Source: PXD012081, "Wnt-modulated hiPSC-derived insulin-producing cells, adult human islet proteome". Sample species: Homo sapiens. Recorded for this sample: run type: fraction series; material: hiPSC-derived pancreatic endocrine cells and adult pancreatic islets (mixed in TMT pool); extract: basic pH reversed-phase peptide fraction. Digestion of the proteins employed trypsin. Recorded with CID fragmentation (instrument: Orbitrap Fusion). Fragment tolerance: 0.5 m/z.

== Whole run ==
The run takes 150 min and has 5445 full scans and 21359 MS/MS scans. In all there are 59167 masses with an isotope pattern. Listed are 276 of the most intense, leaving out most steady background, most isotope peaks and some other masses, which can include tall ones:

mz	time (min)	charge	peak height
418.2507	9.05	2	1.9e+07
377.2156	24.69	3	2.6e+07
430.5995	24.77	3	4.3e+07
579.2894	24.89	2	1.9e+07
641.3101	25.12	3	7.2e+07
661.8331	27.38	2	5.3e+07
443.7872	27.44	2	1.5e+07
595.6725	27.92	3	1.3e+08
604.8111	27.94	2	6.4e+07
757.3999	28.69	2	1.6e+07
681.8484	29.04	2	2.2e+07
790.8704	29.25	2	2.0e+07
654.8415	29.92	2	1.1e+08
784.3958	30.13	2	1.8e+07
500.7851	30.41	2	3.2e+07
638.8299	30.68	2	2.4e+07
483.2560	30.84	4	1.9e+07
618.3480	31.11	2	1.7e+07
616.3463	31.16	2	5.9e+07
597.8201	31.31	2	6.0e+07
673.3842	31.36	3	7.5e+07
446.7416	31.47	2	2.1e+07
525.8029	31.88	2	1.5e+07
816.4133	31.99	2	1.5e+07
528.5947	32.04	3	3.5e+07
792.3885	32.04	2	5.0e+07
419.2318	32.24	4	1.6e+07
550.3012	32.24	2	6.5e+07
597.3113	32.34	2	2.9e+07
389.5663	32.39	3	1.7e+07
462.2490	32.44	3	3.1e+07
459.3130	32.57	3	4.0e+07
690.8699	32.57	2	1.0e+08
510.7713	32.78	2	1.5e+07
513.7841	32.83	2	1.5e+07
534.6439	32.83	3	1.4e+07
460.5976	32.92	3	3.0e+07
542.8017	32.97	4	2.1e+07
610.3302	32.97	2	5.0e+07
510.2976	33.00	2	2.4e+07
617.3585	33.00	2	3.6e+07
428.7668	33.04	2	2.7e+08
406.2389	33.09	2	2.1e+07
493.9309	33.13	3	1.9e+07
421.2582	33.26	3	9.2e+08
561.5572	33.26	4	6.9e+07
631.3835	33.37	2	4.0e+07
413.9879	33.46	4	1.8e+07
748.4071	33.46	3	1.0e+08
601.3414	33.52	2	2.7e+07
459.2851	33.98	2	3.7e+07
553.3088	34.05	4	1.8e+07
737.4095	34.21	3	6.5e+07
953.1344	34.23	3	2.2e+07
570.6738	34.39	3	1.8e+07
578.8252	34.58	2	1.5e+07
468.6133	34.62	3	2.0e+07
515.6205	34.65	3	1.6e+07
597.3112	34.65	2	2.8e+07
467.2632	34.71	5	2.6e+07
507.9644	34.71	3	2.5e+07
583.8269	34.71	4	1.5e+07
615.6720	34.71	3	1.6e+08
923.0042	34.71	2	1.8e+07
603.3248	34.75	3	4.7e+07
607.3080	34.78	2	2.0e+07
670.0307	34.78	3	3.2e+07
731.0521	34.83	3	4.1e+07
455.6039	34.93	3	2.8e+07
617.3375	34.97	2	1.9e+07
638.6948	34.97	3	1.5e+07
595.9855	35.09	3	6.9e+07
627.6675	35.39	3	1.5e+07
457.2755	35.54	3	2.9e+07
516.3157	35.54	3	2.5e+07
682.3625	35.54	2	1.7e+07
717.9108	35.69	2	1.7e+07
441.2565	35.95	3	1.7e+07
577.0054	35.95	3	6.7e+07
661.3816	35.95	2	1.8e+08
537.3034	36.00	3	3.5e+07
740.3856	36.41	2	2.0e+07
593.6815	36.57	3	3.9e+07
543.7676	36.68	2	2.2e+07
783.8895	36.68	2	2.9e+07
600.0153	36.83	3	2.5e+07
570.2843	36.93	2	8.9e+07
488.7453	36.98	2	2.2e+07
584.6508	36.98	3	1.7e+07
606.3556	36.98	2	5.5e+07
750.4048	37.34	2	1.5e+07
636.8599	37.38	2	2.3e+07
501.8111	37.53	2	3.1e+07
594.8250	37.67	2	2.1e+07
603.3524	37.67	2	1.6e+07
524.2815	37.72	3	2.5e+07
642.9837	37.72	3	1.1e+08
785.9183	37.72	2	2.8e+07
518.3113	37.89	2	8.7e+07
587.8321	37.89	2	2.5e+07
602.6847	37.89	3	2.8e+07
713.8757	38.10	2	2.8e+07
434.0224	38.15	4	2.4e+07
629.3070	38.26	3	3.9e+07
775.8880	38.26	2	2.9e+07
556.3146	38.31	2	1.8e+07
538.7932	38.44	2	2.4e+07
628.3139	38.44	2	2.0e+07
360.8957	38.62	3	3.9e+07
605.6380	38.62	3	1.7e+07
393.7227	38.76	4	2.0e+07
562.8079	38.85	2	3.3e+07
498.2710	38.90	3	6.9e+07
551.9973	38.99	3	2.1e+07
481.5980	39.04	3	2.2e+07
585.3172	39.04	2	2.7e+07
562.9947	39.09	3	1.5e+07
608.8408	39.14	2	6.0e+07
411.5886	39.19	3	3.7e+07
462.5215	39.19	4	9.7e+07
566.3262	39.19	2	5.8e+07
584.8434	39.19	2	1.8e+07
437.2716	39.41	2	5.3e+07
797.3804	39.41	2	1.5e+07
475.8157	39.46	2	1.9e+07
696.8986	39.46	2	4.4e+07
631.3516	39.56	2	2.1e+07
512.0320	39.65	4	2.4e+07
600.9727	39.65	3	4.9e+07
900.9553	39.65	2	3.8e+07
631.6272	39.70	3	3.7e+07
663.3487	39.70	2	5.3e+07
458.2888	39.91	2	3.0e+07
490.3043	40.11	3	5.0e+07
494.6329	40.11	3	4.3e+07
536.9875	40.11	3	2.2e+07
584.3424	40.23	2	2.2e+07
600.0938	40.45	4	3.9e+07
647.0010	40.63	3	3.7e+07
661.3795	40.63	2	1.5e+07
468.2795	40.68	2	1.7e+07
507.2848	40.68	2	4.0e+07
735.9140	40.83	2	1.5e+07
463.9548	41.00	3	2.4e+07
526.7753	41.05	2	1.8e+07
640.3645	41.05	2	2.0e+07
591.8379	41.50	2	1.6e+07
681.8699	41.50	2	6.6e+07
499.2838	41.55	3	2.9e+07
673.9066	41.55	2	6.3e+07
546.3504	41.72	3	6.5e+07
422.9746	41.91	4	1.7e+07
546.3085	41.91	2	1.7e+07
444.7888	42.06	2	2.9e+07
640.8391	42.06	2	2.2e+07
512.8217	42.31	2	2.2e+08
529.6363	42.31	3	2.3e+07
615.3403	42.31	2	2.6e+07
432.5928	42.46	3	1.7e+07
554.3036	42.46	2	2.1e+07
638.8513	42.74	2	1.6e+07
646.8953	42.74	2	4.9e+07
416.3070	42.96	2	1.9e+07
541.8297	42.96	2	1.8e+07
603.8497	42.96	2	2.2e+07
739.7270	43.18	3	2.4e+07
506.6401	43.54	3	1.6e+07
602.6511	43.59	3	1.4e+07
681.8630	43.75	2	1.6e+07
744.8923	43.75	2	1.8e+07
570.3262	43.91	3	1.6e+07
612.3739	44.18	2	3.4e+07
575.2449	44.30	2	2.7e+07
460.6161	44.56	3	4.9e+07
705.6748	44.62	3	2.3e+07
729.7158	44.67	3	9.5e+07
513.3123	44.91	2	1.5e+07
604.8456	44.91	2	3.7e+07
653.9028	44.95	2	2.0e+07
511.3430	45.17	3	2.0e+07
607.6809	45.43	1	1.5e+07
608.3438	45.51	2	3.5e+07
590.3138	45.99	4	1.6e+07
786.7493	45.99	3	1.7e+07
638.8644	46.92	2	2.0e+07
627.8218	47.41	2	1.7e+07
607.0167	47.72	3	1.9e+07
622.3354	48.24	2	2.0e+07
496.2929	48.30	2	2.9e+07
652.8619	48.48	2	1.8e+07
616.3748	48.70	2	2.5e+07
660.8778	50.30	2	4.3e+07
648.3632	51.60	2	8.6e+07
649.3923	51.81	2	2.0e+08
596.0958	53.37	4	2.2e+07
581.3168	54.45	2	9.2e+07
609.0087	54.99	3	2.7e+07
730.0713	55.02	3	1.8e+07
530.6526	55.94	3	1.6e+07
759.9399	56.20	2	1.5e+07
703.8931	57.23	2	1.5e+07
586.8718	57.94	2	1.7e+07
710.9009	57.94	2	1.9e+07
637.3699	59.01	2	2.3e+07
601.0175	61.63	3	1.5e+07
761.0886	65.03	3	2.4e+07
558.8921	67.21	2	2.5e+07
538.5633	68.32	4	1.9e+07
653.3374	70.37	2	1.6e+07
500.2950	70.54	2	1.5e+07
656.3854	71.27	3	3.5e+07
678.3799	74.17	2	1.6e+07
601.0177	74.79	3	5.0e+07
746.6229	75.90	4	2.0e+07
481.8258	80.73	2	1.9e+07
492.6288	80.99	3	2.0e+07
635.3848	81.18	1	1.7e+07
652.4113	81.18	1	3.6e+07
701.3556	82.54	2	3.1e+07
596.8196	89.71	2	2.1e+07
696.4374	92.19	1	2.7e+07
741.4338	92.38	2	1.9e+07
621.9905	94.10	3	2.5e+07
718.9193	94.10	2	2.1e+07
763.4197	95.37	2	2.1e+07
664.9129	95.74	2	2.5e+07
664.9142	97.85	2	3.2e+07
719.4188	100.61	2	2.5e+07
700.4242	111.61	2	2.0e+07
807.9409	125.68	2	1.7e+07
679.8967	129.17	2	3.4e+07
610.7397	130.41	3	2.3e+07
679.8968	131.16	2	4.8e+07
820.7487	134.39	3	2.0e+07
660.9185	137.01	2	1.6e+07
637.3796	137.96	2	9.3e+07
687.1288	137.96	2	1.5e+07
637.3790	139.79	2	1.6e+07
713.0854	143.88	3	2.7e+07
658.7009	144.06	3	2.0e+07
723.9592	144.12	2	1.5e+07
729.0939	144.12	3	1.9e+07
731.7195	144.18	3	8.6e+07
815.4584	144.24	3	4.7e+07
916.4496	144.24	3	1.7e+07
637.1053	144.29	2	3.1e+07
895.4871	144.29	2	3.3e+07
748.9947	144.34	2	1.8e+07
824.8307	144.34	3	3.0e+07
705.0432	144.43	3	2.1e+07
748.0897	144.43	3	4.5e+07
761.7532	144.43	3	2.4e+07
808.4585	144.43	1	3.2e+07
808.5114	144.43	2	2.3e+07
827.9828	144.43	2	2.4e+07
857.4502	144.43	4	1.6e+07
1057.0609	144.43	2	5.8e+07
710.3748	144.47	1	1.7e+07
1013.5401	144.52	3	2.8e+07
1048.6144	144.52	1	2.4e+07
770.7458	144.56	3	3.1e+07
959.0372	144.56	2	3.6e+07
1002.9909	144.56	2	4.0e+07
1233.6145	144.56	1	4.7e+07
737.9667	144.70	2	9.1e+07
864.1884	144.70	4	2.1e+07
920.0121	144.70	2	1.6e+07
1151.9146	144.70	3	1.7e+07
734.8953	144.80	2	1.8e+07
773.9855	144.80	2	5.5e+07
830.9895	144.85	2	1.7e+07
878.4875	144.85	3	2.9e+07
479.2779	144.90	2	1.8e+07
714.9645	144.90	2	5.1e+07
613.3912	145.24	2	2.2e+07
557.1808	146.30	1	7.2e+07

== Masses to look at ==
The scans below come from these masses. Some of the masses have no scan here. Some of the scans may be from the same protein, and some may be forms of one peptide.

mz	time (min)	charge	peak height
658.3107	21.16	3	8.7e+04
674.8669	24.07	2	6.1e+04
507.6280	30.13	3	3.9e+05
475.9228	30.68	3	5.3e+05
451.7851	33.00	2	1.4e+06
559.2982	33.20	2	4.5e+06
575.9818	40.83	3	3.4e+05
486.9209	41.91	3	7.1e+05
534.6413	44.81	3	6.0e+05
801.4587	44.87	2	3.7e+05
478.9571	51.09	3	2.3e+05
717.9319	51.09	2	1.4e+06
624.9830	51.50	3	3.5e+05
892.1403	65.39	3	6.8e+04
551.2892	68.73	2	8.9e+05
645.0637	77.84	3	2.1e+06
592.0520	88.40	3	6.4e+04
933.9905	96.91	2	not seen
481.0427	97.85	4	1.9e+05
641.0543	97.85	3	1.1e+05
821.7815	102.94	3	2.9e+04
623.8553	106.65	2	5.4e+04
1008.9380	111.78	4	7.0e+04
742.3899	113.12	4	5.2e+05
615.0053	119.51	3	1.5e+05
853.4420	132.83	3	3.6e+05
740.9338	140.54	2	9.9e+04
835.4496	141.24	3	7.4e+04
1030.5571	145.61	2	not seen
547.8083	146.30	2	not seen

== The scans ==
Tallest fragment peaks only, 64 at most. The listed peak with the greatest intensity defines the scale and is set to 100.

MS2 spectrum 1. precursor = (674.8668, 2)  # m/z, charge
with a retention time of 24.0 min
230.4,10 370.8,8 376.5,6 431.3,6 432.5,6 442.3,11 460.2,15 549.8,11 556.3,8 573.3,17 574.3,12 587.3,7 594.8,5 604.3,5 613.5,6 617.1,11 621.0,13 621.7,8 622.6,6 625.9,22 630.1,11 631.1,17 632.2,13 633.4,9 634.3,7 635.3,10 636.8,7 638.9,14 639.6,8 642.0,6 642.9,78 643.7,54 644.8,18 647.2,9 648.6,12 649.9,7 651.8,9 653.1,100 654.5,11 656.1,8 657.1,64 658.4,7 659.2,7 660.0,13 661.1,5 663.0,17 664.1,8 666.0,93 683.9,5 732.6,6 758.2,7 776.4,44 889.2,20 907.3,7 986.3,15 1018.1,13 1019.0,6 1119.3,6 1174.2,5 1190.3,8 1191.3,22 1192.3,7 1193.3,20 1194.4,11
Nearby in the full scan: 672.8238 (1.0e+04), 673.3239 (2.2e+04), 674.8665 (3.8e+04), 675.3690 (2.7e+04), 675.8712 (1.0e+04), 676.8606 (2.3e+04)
What it could be: {"[TMT6plex]-TENTTPITSR": 0.99}
Protein: Nucleoside diphosphate-linked moiety X motif 6 (NUDT6, P53370)
Peak assignments: 442.3 b2-18 | 460.2 b2 | 573.3 y5 | 574.3 b3 | 647.2 a4 | 657.1 b4-18 | 666.0 p-18^2 | 776.4 b5

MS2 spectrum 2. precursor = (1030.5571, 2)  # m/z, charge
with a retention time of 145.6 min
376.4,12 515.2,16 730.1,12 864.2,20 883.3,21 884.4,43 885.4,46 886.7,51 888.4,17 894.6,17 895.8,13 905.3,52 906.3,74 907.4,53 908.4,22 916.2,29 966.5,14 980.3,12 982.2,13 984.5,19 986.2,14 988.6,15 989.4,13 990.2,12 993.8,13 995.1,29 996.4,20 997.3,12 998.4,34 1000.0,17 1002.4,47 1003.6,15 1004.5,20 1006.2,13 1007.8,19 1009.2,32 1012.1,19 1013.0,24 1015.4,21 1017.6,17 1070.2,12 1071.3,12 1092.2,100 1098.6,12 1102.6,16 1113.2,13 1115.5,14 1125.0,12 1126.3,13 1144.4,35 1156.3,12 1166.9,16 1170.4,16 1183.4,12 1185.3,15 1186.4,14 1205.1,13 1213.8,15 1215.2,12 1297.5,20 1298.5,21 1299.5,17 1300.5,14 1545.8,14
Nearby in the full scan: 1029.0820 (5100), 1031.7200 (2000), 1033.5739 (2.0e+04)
What it could be: {"[TMT6plex]-GIDQC[Carbamidomethyl]IPLFVEAALER": 0.30, "[TMT6plex]-C[Carbamidomethyl]REPGEWALERAK[TMT6plex]": 0.20}
The fragments do not clearly separate these candidates.
Protein: Importin-7 (IPO7, O95373), if the peptide is right
Peak assignments (first sequence): 515.2 b3 | 888.4 a6 | 996.4 b7-17 | 997.3 b7-17 isotope | 1144.4 y10 | 1545.8 y13

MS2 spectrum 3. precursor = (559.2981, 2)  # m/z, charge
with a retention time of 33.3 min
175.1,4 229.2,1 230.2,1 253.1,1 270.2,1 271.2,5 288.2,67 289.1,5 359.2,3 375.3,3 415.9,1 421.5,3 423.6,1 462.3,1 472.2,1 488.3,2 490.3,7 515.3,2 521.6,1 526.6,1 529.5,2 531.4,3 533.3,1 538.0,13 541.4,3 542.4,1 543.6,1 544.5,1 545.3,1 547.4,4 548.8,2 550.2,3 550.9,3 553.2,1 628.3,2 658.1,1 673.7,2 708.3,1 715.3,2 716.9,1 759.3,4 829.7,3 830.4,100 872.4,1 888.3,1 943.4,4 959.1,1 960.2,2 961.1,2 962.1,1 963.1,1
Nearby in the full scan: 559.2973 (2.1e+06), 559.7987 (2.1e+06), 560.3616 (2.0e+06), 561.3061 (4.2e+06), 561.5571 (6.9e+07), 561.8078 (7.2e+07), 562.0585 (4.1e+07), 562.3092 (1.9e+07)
What it could be: {"[TMT6plex]-EMPQDLR": 0.99}
Protein: Small glutamine-rich tetratricopeptide repeat-containing protein alpha (SGTA, O43765)
Peak assignments: 175.1 y1 | 271.2 y2-17 | 288.2 y2 | 359.2 b1 | 490.3 b2 | 715.3 b4 | 759.3 y6 | 830.4 b5 | 943.4 b6

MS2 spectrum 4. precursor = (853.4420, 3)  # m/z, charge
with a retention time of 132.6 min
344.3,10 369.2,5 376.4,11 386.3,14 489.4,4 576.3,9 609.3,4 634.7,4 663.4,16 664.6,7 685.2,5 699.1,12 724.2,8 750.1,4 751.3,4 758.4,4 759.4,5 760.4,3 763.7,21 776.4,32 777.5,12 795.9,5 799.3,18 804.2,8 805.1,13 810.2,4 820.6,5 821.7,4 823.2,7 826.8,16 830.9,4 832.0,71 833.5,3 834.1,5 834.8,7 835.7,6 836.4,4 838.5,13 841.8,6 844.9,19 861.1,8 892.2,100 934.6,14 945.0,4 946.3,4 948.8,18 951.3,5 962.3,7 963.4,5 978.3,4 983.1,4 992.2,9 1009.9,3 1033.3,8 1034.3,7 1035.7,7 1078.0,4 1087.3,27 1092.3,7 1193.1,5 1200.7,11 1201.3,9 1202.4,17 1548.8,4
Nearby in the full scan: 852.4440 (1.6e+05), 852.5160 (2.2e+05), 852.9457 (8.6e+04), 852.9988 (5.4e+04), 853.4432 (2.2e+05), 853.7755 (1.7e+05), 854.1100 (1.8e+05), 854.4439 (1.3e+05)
What it could be: {"[TMT6plex]-RPGC[Trioxidation]FLC[Carbamidomethyl]REEAADLSSLK[TMT6plex]": 0.85}
Protein: Peroxiredoxin-like 2A (PRXL2A, Q9BRX8)
Peak assignments: 376.4 y1 | 386.3 b1 | 489.4 y2 | 576.3 y3 | 663.4 y4 | 699.1 b9^2 | 724.2 y11^2 | 758.4 y5-18 | 763.7 b10^2 | 776.4 y5 | 777.5 y5 isotope | 799.3 b11^2 | 804.2 y12^2 | 838.5 b5 | 861.1 y13^2 | 892.2 b13^2 | 934.6 y14^2 | 948.8 b14^2 | 983.1 b15-18^2 | 992.2 b15^2 | 1035.7 b16^2 | 1078.0 y17-18^2 | 1087.3 y17^2 | 1092.3 b17^2

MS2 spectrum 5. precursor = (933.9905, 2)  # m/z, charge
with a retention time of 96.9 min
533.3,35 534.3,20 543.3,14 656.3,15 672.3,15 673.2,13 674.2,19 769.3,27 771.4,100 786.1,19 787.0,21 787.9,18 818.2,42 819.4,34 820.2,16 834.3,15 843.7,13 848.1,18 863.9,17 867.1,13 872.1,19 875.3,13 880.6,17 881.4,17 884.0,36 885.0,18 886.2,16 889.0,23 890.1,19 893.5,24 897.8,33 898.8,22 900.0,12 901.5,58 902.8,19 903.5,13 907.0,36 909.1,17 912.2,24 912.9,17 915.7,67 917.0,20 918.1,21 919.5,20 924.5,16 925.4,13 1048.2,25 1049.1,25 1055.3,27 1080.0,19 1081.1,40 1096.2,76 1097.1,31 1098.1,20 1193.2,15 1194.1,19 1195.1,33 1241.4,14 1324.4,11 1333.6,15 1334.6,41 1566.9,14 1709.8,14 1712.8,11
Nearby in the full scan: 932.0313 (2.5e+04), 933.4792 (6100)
What it could be: {"[TMT6plex]-ALELDPDN[Deamidated]ETYK[TMT6plex]": 0.95}
Protein: Small glutamine-rich tetratricopeptide repeat-containing protein alpha (SGTA, O43765)
Peak assignments: 543.3 b3 | 656.3 b4 | 769.3 y4 | 771.4 b5 | 884.0 y5 | 885.0 y5 isotope | 1096.2 y7 | 1097.1 y7 isotope | 1324.4 y9

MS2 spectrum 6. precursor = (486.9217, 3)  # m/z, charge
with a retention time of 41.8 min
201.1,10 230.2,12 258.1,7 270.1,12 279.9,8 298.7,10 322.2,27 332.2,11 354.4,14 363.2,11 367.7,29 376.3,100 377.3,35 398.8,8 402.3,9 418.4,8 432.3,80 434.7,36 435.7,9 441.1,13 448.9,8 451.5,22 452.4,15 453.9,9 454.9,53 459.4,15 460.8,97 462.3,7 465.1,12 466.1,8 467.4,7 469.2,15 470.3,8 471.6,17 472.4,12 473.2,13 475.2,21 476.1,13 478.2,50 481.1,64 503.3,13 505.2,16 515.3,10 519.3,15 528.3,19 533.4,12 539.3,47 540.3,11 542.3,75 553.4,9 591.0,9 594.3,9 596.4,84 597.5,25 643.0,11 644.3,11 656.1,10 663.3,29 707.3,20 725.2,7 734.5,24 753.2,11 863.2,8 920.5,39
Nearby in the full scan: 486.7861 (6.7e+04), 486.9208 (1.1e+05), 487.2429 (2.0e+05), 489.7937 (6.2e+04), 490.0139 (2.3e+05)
What it could be: {"[TMT6plex]-C[Carbamidomethyl]IC[Carbamidomethyl]AEGYK[TMT6plex]": 0.99}
Protein: Protein disulfide isomerase CRELD1 (CRELD1, Q96HD1)
Peak assignments: 363.2 y4^2 | 367.7 b4^2 | 376.3 y1 | 377.3 y1 isotope | 398.8 y5^2 | 432.3 b5^2 | 460.8 b6^2 | 481.1 p-18^3 | 503.3 b2 | 533.4 b7-18^2 | 539.3 y2 | 540.3 y2 isotope | 542.3 b7^2 | 596.4 y3 | 597.5 y3 isotope | 663.3 b3 | 725.2 y4 | 734.5 b4 | 863.2 b5 | 920.5 b6

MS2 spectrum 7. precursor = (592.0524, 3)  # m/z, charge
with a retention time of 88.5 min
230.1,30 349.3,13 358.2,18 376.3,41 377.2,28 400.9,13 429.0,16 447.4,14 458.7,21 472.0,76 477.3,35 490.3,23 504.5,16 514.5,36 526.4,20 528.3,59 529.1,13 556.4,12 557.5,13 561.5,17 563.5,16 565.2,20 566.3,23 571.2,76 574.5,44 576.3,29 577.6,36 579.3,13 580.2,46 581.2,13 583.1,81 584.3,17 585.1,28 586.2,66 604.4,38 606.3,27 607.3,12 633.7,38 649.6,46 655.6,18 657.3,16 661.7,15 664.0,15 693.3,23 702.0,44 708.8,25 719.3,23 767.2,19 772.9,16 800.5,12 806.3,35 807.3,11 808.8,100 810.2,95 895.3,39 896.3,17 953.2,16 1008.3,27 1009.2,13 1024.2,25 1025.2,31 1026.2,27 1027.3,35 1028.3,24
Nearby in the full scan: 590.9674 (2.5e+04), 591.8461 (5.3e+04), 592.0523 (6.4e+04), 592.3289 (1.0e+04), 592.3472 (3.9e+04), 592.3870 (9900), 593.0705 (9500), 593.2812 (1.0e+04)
What it could be: {"[TMT6plex]-QK[TMT6plex]LNLLETK[TMT6plex]": 0.99}
Protein: Protein PAT1 homolog 1 (PATL1, Q86TB9)
Peak assignments: 376.3 y1 | 472.0 b4^2 | 477.3 y2 | 528.3 b5^2 | 585.1 b6^2 | 586.2 p-18^3 | 606.3 y3 | 607.3 y3 isotope | 649.6 b7^2 | 719.3 y4

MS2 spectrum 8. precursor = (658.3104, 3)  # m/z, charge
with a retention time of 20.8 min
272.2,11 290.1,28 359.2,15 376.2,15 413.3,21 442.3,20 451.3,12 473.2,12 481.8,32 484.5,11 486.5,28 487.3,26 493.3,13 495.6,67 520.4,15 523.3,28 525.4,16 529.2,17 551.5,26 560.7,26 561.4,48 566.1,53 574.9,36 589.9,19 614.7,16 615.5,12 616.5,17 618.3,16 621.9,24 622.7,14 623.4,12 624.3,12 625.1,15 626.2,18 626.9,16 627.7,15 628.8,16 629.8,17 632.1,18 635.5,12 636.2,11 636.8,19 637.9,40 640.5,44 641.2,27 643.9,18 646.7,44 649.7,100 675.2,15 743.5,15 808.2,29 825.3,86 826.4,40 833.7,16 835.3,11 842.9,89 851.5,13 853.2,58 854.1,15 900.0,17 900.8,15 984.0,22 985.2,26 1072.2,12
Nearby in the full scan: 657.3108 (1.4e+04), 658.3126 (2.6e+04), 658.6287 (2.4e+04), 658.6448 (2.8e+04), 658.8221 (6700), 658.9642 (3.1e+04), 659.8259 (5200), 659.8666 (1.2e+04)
What it could be: {"[TMT6plex]-GHTESC[Carbamidomethyl]SC[Carbamidomethyl]PLQQSPR": 0.99}
Protein: cGMP-specific 3',5'-cyclic phosphodiesterase (PDE5A, O76074)
Peak assignments: 272.2 y2 | 359.2 y3 | 413.3 y7^2 | 451.3 b6^2 | 493.3 y8^2 | 574.9 b8^2 | 616.5 y10^2 | 636.2 b4-18 | 825.3 y7 | 826.4 y7 isotope | 851.5 b13^2 | 900.0 b14^2

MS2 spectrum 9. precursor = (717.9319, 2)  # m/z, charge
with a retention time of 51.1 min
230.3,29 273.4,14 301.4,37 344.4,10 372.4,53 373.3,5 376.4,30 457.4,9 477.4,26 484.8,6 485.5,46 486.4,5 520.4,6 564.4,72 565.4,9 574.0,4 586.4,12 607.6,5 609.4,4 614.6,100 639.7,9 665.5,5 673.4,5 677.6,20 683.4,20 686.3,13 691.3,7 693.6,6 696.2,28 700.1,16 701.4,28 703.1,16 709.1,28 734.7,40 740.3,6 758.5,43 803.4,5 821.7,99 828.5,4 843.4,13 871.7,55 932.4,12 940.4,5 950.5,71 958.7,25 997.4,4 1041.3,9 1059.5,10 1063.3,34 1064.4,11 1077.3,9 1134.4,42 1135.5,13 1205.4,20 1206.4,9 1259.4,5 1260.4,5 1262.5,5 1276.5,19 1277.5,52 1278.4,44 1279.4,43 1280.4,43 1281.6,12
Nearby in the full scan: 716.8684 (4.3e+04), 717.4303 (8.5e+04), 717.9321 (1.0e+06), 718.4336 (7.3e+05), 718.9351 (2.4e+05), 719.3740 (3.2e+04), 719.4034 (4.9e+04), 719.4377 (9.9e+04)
What it could be: {"[TMT6plex]-AALESGISTK[TMT6plex]": 0.99}
Protein: MAGUK p55 subfamily member 2 (MPP2, Q14168)
Peak assignments: 273.4 a1 | 301.4 b1 | 344.4 a2 | 372.4 b2 | 373.3 b2 isotope | 376.4 y1 | 457.4 a3 | 477.4 y2 | 485.5 b3 | 486.4 b3 isotope | 564.4 y3 | 565.4 y3 isotope | 586.4 a4 | 614.6 b4 | 673.4 a5 | 677.6 y4 | 701.4 b5 | 709.1 p-18^2 | 734.7 y5 | 758.5 b6 | 821.7 y6 | 871.7 b7 | 950.5 y7 | 958.7 b8 | 1059.5 b9

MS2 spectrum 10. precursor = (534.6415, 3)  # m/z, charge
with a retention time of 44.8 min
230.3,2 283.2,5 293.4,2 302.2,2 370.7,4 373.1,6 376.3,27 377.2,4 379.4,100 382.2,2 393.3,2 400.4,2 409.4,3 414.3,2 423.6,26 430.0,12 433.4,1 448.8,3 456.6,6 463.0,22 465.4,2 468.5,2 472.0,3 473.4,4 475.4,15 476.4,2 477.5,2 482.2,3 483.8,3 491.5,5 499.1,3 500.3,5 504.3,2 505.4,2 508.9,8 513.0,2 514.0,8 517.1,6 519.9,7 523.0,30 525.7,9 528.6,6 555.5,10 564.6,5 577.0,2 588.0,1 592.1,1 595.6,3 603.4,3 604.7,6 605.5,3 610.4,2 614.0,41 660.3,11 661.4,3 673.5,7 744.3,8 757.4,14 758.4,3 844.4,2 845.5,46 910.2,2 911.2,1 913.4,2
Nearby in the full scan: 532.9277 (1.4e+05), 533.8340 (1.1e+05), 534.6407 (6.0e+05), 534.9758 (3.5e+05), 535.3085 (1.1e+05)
What it could be: {"[TMT6plex]-C[Carbamidomethyl]PSVATPGQVK[TMT6plex]": 0.99}
Protein: E3 ubiquitin-protein ligase RNF14 (RNF14, Q9UBS8)
Peak assignments: 376.3 y1 | 377.2 y1 isotope | 379.4 y5^2 | 423.6 b6^2 | 430.0 y6^2 | 463.0 b7-18^2 | 475.4 y2 | 476.4 y2 isotope | 500.3 b8^2 | 555.5 b9-18^2 | 564.6 b9^2 | 603.4 y3 | 614.0 b10^2 | 660.3 y4 | 661.4 y4 isotope | 673.5 b4 | 744.3 b5 | 757.4 y5 | 758.4 y5 isotope | 845.5 b6

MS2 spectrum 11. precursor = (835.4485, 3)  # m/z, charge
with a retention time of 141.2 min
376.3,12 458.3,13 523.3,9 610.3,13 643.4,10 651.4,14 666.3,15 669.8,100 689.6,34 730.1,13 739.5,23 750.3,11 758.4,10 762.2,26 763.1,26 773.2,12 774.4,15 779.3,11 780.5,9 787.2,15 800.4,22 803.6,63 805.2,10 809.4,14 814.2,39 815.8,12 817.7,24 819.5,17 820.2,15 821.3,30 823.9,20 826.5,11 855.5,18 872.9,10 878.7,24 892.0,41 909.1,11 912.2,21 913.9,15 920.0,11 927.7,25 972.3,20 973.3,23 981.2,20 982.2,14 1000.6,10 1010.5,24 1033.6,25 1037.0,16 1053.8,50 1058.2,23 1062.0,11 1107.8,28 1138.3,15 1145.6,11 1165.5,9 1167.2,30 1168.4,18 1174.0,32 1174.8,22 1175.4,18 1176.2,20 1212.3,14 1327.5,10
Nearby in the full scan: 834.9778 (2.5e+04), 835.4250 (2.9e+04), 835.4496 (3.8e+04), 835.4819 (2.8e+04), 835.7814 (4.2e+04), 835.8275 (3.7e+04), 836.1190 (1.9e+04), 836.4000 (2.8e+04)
What it could be: {"[TMT6plex]-C[Carbamidomethyl]FEISDADTK[TMT6plex]EVFAGK[TMT6plex]": 0.99}
Protein: Serine/threonine-protein kinase PLK1 (PLK1, P53350)
Peak assignments: 376.3 y1 | 651.4 y4 | 666.3 b3 | 669.8 y8^2 | 750.3 y5 | 779.3 b4 | 820.2 y11^2 | 920.0 y13^2 | 927.7 b12^2 | 1037.0 b14^2 | 1058.2 y15^2

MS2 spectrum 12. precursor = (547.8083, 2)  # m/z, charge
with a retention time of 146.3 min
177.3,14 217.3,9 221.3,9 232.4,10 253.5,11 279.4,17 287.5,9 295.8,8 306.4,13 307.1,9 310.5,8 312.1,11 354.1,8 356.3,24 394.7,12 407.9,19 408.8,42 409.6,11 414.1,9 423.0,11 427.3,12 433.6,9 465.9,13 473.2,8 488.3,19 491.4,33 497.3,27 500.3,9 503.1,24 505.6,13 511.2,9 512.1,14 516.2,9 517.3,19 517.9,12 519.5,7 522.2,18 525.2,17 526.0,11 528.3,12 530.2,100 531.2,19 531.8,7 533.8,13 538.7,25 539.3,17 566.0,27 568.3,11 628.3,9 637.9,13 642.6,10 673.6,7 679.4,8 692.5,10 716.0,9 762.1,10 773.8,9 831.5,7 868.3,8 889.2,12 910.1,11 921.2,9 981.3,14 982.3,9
What it could be: not identified

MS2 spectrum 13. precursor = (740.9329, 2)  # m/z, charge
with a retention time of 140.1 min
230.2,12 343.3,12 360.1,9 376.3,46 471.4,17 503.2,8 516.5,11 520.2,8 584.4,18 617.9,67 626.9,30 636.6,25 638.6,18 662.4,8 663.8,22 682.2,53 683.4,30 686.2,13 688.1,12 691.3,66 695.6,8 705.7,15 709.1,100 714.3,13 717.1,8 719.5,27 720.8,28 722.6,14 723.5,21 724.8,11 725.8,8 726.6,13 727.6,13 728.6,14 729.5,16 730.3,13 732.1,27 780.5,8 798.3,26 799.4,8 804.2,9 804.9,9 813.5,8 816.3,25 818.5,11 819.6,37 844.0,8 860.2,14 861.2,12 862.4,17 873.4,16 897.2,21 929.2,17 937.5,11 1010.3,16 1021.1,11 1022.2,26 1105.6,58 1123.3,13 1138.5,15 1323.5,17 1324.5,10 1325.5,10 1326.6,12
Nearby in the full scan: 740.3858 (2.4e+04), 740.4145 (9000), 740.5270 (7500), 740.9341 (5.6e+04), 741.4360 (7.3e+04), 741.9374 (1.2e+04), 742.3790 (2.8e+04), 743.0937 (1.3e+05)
What it could be: {"[TMT6plex]-LQLVC[Carbamidomethyl]FDK[TMT6plex]": 0.99}
Protein: Polyamine-transporting ATPase 13A2 (ATP13A2, Q9NQ11)
Peak assignments: 343.3 b1 | 376.3 y1 | 471.4 b2 | 584.4 b3 | 683.4 b4 | 732.1 p-18^2 | 780.5 y4-18 | 798.3 y4 | 799.4 y4 isotope | 1105.6 b7 | 1138.5 y7

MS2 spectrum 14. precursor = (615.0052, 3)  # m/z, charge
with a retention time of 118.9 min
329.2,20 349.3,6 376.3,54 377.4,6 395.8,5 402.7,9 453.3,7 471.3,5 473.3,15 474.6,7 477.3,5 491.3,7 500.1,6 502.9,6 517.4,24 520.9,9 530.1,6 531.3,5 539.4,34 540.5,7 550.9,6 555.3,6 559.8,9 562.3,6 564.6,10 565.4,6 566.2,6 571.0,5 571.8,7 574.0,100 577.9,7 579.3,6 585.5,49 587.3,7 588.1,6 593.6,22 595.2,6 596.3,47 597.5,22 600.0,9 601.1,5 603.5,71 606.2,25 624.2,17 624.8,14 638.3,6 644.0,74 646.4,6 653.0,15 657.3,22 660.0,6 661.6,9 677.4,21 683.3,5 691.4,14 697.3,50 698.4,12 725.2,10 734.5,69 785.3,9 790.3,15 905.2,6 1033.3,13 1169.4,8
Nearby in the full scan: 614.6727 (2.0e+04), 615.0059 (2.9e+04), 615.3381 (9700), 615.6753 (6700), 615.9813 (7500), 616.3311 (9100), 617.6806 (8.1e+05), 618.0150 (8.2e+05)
What it could be: {"[TMT6plex]-FNAEVDQITGYK[TMT6plex]": 0.99}
Protein: cGMP-specific 3',5'-cyclic phosphodiesterase (PDE5A, O76074)
Peak assignments: 376.3 y1 | 453.3 b6^2 | 473.3 b2-18 | 491.3 b2 | 517.4 b7^2 | 539.4 y2 | 540.5 y2 isotope | 562.3 b3 | 574.0 b8^2 | 579.3 y3-17 | 596.3 y3 | 597.5 y3 isotope | 624.2 b9^2 | 644.0 b10-18^2 | 653.0 b10^2 | 691.4 b4 | 697.3 y4 | 698.4 y4 isotope | 790.3 b5 | 905.2 b6 | 1033.3 b7

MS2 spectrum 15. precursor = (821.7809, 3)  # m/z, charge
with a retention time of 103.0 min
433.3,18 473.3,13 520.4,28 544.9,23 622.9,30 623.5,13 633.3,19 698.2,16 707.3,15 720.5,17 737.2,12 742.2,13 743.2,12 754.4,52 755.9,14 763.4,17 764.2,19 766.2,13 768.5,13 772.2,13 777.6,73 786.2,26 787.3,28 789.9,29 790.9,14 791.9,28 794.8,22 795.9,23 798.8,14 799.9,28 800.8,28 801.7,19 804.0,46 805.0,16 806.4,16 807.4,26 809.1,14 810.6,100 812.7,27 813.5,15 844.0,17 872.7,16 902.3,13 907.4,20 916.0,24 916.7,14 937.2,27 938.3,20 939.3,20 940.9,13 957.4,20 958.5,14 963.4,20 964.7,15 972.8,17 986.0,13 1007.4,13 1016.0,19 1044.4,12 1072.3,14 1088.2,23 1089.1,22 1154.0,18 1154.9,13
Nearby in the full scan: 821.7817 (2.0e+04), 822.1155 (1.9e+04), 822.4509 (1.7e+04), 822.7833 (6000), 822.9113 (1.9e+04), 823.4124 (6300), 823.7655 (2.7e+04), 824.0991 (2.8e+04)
What it could be: {"[TMT6plex]-RDLELTPNSGTLC[Carbamidomethyl]GSLSGK[TMT6plex]": 0.99}
Protein: MAGUK p55 subfamily member 2 (MPP2, Q14168)
Peak assignments: 433.3 y2 | 473.3 a2 | 520.4 y3 | 633.3 y4 | 707.3 b11^2 | 720.5 y5 | 754.4 y13^2 | 777.6 y6 | 804.0 y14^2 | 844.0 b13^2 | 872.7 b14^2 | 916.0 b15^2 | 957.4 b6 | 958.5 b6 isotope | 1016.0 b17^2

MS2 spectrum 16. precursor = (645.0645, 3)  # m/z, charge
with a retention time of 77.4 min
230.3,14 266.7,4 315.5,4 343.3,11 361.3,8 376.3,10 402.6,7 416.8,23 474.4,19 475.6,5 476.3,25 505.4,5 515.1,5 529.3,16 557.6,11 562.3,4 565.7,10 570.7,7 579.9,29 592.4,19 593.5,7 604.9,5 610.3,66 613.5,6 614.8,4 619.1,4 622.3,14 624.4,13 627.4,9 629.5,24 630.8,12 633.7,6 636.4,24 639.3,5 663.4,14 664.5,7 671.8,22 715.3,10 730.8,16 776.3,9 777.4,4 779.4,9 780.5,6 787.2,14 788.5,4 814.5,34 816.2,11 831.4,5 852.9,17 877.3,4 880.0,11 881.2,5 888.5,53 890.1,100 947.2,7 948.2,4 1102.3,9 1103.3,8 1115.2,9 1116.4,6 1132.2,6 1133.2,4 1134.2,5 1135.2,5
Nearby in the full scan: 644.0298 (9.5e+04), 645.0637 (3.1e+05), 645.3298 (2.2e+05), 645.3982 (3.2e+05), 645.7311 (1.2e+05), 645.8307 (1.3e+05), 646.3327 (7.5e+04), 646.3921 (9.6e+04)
What it could be: {"[TMT6plex]-MIK[TMT6plex]PQTLASEK[TMT6plex]": 0.99}
Protein: Peroxiredoxin-like 2A (PRXL2A, Q9BRX8)
Peak assignments: 361.3 b1 | 376.3 y1 | 474.4 b2 | 505.4 y2 | 579.9 b6^2 | 592.4 y3 | 593.5 y3 isotope | 636.4 b7^2 | 639.3 p-18^3 | 663.4 y4 | 664.5 y4 isotope | 671.8 b8^2 | 715.3 b9^2 | 730.8 y9^2 | 779.4 b10^2 | 787.2 y10^2 | 814.5 b3-17 | 831.4 b3

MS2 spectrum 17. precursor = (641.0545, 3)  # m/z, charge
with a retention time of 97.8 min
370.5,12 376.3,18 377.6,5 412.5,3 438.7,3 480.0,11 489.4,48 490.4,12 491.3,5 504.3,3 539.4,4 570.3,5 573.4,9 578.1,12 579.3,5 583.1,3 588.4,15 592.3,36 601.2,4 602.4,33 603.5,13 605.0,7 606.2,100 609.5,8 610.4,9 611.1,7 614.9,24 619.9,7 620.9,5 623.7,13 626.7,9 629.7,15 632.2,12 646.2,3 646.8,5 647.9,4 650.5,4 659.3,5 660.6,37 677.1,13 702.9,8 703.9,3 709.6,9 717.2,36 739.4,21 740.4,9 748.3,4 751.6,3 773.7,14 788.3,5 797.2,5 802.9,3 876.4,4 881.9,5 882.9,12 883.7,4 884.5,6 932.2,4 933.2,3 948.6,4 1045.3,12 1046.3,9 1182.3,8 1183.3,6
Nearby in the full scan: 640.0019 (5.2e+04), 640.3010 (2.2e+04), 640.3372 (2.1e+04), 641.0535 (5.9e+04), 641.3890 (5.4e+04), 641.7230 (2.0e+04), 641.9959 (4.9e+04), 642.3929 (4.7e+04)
What it could be: {"[TMT6plex]-VQLTTC[Carbamidomethyl]IHHIIK[TMT6plex]": 0.99}
Protein: Importin-7 (IPO7, O95373)
Peak assignments: 370.5 y4^2 | 376.3 y1 | 489.4 y2 | 490.4 y2 isotope | 570.3 b3 | 602.4 y3 | 603.5 y3 isotope | 660.6 b9^2 | 717.2 b10^2 | 739.4 y4 | 740.4 y4 isotope | 773.7 b11^2 | 797.2 y11^2 | 876.4 y5 | 1045.3 b7 | 1046.3 b7 isotope

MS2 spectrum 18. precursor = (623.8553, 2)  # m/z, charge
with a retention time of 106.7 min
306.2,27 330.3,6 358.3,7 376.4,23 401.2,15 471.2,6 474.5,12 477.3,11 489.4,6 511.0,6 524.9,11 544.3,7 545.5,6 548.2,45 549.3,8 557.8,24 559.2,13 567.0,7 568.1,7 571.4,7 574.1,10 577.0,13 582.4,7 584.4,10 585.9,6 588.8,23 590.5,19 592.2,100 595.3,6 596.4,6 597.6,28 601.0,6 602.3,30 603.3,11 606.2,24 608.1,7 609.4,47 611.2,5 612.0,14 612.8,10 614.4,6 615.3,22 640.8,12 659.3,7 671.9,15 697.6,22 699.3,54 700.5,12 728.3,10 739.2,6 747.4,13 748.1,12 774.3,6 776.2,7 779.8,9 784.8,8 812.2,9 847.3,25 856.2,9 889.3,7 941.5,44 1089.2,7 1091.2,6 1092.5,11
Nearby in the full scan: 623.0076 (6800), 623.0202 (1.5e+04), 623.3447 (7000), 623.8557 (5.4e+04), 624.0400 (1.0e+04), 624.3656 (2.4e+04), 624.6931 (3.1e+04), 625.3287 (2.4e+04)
What it could be: {"[TMT6plex]-QLLDLEMR": 0.98}
Protein: Acidic amino acid decarboxylase GADL1 (GADL1, Q6ZQY3)
Peak assignments: 306.2 y2 | 330.3 a1 | 358.3 b1 | 471.2 b2 | 548.2 y4 | 549.3 y4 isotope | 584.4 b3 | 699.3 b4 | 700.5 b4 isotope | 776.2 y6 | 889.3 y7 | 941.5 b6

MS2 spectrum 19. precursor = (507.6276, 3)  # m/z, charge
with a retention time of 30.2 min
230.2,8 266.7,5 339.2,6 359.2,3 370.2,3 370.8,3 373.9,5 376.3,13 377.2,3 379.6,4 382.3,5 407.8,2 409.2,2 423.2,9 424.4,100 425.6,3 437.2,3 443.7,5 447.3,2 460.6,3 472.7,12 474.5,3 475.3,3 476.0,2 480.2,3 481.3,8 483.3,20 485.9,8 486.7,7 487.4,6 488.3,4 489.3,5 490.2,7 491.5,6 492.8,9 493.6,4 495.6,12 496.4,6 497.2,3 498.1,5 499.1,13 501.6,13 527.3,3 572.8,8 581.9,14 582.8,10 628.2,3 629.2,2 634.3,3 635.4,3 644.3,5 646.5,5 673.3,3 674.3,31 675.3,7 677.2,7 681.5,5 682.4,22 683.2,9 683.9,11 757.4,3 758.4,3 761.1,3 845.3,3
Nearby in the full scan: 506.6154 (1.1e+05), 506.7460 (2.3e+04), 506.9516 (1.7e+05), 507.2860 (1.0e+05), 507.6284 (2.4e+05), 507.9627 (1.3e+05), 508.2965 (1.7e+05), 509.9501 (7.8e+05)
What it could be: {"[TMT6plex]-ETVDSVERK[TMT6plex]": 0.99}
Protein: Laminin subunit beta-1 (LAMB1, P07942)
Peak assignments: 376.3 y1 | 377.2 y1 isotope | 424.4 y5^2 | 495.6 b7^2 | 501.6 p-18^3 | 581.9 y8^2 | 674.3 b4 | 675.3 b4 isotope

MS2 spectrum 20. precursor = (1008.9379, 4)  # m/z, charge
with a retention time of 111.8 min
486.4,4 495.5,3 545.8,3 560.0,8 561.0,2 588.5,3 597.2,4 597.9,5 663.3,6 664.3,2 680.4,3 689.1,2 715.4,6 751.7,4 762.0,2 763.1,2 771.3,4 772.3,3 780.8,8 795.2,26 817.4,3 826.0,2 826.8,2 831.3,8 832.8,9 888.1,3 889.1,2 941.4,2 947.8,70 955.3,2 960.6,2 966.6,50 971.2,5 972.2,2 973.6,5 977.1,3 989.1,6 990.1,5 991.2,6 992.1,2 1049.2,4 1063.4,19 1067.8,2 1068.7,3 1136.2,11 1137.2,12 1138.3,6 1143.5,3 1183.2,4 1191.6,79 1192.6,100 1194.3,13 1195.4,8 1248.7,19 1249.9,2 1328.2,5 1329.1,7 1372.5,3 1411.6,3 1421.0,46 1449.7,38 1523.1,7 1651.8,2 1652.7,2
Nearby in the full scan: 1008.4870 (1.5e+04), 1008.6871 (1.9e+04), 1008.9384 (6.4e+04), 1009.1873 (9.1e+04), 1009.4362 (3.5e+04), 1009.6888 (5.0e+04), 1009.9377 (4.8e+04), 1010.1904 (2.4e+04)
What it could be: {"[TMT6plex]-LC[Carbamidomethyl]C[Carbamidomethyl]PAGTFGPSC[Carbamidomethyl]LPC[Carbamidomethyl]PGGTERPC[Carbamidomethyl]GGYGQC[Carbamidomethyl]EGEGTR with an M+1 precursor": 0.30, "[TMT6plex]-LC[Carbamidomethyl]C[Carbamidomethyl]PAGTFGPSC[Carbamidomethyl]LPC[Carbamidomethyl]PGGTERPC[Carbamidomethyl]GGYGQ[Deamidated]C[Carbamidomethyl]EGEGTR": 0.10}
Protein: Protein disulfide isomerase CRELD1 (CRELD1, Q96HD1), if the peptide is right
Peak assignments (first sequence): 663.3 b3 | 664.3 b3 isotope | 831.3 b5 | 888.1 b6 | 971.2 b7-18 | 972.2 b7-18 isotope | 1063.4 y20^2 | 1136.2 b8 | 1191.6 y22^2

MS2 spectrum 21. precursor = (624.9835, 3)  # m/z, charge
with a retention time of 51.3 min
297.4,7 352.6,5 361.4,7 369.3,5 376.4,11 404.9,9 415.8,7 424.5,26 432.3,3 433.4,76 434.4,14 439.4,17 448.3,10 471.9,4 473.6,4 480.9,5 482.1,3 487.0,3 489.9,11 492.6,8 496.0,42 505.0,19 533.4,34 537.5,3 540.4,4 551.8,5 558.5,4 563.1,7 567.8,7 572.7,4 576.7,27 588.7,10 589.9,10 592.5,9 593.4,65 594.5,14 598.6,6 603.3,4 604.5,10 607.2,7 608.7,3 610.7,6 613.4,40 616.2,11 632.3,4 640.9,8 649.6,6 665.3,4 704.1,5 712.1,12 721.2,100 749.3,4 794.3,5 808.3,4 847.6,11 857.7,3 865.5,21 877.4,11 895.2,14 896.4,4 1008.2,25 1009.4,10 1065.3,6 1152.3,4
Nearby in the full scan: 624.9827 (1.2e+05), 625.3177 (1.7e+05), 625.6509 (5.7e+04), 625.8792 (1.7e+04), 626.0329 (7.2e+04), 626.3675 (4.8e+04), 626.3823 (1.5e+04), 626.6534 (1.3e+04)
What it could be: {"[TMT6plex]-C[Carbamidomethyl]FQETIGSQC[Carbamidomethyl]GK[TMT6plex]": 0.99}
Protein: Latent-transforming growth factor beta-binding protein 1 (LTBP1, Q14766)
Peak assignments: 297.4 y3^2 | 376.4 y1 | 404.9 y5^2 | 433.4 y2 or y6^2 | 448.3 b5^2 | 489.9 y7^2 | 496.0 b6-18^2 | 505.0 b6^2 | 533.4 b7^2 | 540.4 y8^2 | 576.7 b8^2 | 593.4 y3 | 594.5 y3 isotope | 640.9 b9^2 | 665.3 b3 | 712.1 b10-18^2 | 721.2 b10^2 or y4 | 749.3 b11^2 | 794.3 b4 | 808.3 y5 | 865.5 y6 | 877.4 b5-18 | 895.2 b5 | 896.4 b5 isotope

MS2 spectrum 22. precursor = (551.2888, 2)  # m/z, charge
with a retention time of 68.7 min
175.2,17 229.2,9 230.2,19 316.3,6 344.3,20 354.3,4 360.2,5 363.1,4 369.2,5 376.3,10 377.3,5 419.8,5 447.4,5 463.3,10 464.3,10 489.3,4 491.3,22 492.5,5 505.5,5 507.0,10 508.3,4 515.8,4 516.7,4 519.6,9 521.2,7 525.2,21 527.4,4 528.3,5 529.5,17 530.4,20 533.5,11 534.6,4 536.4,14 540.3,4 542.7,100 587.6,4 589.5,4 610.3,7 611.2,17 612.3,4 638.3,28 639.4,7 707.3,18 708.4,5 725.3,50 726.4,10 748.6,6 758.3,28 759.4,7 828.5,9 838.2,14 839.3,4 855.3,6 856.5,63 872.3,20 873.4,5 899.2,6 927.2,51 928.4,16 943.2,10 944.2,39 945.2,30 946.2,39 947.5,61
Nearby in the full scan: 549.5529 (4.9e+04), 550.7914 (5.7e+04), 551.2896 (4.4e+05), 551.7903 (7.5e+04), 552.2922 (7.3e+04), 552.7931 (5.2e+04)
What it could be: {"[TMT6plex]-NFFSMAR": 0.99}
Protein: AT-rich interactive domain-containing protein 3B (ARID3B, Q8IVW6)
Peak assignments: 175.2 y1 | 229.2 y2-17 | 316.3 a1 | 344.3 b1 | 360.2 y3-17 | 463.3 a2 | 464.3 y4 | 491.3 b2 | 492.5 b2 isotope | 542.7 p-18^2 | 610.3 a3 | 611.2 y5 | 612.3 y5 isotope | 638.3 b3 | 639.4 b3 isotope | 707.3 b4-18 | 725.3 b4 | 726.4 b4 isotope | 758.3 y6 | 759.4 y6 isotope | 856.5 b5

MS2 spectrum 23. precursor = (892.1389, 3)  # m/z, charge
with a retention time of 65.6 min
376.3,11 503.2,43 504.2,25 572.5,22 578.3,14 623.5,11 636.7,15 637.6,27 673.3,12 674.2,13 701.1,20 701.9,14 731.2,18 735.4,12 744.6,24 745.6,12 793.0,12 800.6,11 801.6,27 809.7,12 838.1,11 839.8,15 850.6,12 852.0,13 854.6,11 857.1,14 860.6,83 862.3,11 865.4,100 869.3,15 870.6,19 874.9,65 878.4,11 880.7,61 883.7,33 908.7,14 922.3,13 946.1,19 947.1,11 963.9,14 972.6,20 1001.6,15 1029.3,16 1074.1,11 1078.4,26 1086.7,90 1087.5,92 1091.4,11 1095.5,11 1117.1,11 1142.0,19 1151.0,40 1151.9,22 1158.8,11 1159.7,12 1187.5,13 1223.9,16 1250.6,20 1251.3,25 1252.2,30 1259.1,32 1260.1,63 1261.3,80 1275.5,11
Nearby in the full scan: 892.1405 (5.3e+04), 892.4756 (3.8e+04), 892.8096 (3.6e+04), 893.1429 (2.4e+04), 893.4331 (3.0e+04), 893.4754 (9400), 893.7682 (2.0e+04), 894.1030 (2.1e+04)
What it could be: {"[TMT6plex]-EQGELK[TMT6plex]EQSLQSQLDEAQR": 0.99}
Protein: Centrosome-associated protein CEP250 (CEP250, Q9BV73)
Peak assignments: 503.2 y4 | 572.5 b6^2 | 673.3 b4 | 701.1 b8^2 | 744.6 b9^2 | 865.4 b11^2 | 908.7 b12^2 | 972.6 b13^2 | 1001.6 y15^2 | 1029.3 b14^2 | 1086.7 b15^2 | 1151.0 b16^2 | 1158.8 y18^2 | 1187.5 y10 | 1250.6 b18^2

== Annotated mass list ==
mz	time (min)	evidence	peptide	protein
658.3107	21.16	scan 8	[TMT6plex]-GHTESC[Carbamidomethyl]SC[Carbamidomethyl]PLQQSPR	PDE5A
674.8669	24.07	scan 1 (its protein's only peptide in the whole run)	[TMT6plex]-TENTTPITSR	NUDT6 (rests on one peptide)
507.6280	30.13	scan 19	[TMT6plex]-ETVDSVERK[TMT6plex]	LAMB1
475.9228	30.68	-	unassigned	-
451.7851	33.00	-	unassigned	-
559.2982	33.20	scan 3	[TMT6plex]-EMPQDLR	SGTA
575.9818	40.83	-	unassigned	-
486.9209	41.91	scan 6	[TMT6plex]-C[Carbamidomethyl]IC[Carbamidomethyl]AEGYK[TMT6plex]	CRELD1
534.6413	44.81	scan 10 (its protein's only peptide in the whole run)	[TMT6plex]-C[Carbamidomethyl]PSVATPGQVK[TMT6plex]	RNF14 (rests on one peptide)
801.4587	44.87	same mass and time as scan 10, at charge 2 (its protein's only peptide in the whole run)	[TMT6plex]-C[Carbamidomethyl]PSVATPGQVK[TMT6plex]	RNF14 (rests on one peptide)
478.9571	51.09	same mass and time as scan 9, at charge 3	[TMT6plex]-AALESGISTK[TMT6plex]	MPP2
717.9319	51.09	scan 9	[TMT6plex]-AALESGISTK[TMT6plex]	MPP2
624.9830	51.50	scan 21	[TMT6plex]-C[Carbamidomethyl]FQETIGSQC[Carbamidomethyl]GK[TMT6plex]	LTBP1
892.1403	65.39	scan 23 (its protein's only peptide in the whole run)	[TMT6plex]-EQGELK[TMT6plex]EQSLQSQLDEAQR	CEP250 (rests on one peptide)
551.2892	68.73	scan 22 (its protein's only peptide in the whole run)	[TMT6plex]-NFFSMAR	ARID3B (rests on one peptide)
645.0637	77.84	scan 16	[TMT6plex]-MIK[TMT6plex]PQTLASEK[TMT6plex]	PRXL2A
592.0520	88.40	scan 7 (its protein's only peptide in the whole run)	[TMT6plex]-QK[TMT6plex]LNLLETK[TMT6plex]	PATL1 (rests on one peptide)
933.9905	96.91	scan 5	[TMT6plex]-ALELDPDN[Deamidated]ETYK[TMT6plex]	SGTA
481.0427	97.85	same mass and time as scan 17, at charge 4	[TMT6plex]-VQLTTC[Carbamidomethyl]IHHIIK[TMT6plex]	IPO7
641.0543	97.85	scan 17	[TMT6plex]-VQLTTC[Carbamidomethyl]IHHIIK[TMT6plex]	IPO7
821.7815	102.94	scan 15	[TMT6plex]-RDLELTPNSGTLC[Carbamidomethyl]GSLSGK[TMT6plex]	MPP2
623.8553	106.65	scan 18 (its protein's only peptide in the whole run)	[TMT6plex]-QLLDLEMR	GADL1 (rests on one peptide)
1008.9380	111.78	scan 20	[TMT6plex]-LC[Carbamidomethyl]C[Carbamidomethyl]PAGTFGPSC[Carbamidomethyl]LPC[Carbamidomethyl]PGGTERPC[Carbamidomethyl]GGYGQC[Carbamidomethyl]EGEGTR with an M+1 precursor (only a guess)	CRELD1, if the peptide is right
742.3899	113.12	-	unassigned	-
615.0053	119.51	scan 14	[TMT6plex]-FNAEVDQITGYK[TMT6plex]	PDE5A
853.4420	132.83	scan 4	[TMT6plex]-RPGC[Trioxidation]FLC[Carbamidomethyl]REEAADLSSLK[TMT6plex]	PRXL2A
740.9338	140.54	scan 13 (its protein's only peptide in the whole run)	[TMT6plex]-LQLVC[Carbamidomethyl]FDK[TMT6plex]	ATP13A2 (rests on one peptide)
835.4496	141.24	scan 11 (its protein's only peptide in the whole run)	[TMT6plex]-C[Carbamidomethyl]FEISDADTK[TMT6plex]EVFAGK[TMT6plex]	PLK1 (rests on one peptide)
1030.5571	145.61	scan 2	[TMT6plex]-GIDQC[Carbamidomethyl]IPLFVEAALER (only a guess)	IPO7, if the peptide is right
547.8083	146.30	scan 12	unassigned	-

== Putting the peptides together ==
- Scans 3 and 5: 2 peptides of Small glutamine-rich tetratricopeptide repeat-containing protein alpha (SGTA, O43765). These scans cover residues 70-76 and 185-196 of its 313 residues.
- Scans 4 and 16: 2 peptides of Peroxiredoxin-like 2A (PRXL2A, Q9BRX8). These scans cover residues 82-99 and 218-228 of its 229 residues.
- Scans 8 and 14: 2 peptides of cGMP-specific 3',5'-cyclic phosphodiesterase (PDE5A, O76074). These scans cover residues 74-88 and 251-262 of its 875 residues.
- Scans 9 and 15: 2 peptides of MAGUK p55 subfamily member 2 (MPP2, Q14168). These scans cover residues 322-340 and 506-515 of its 576 residues.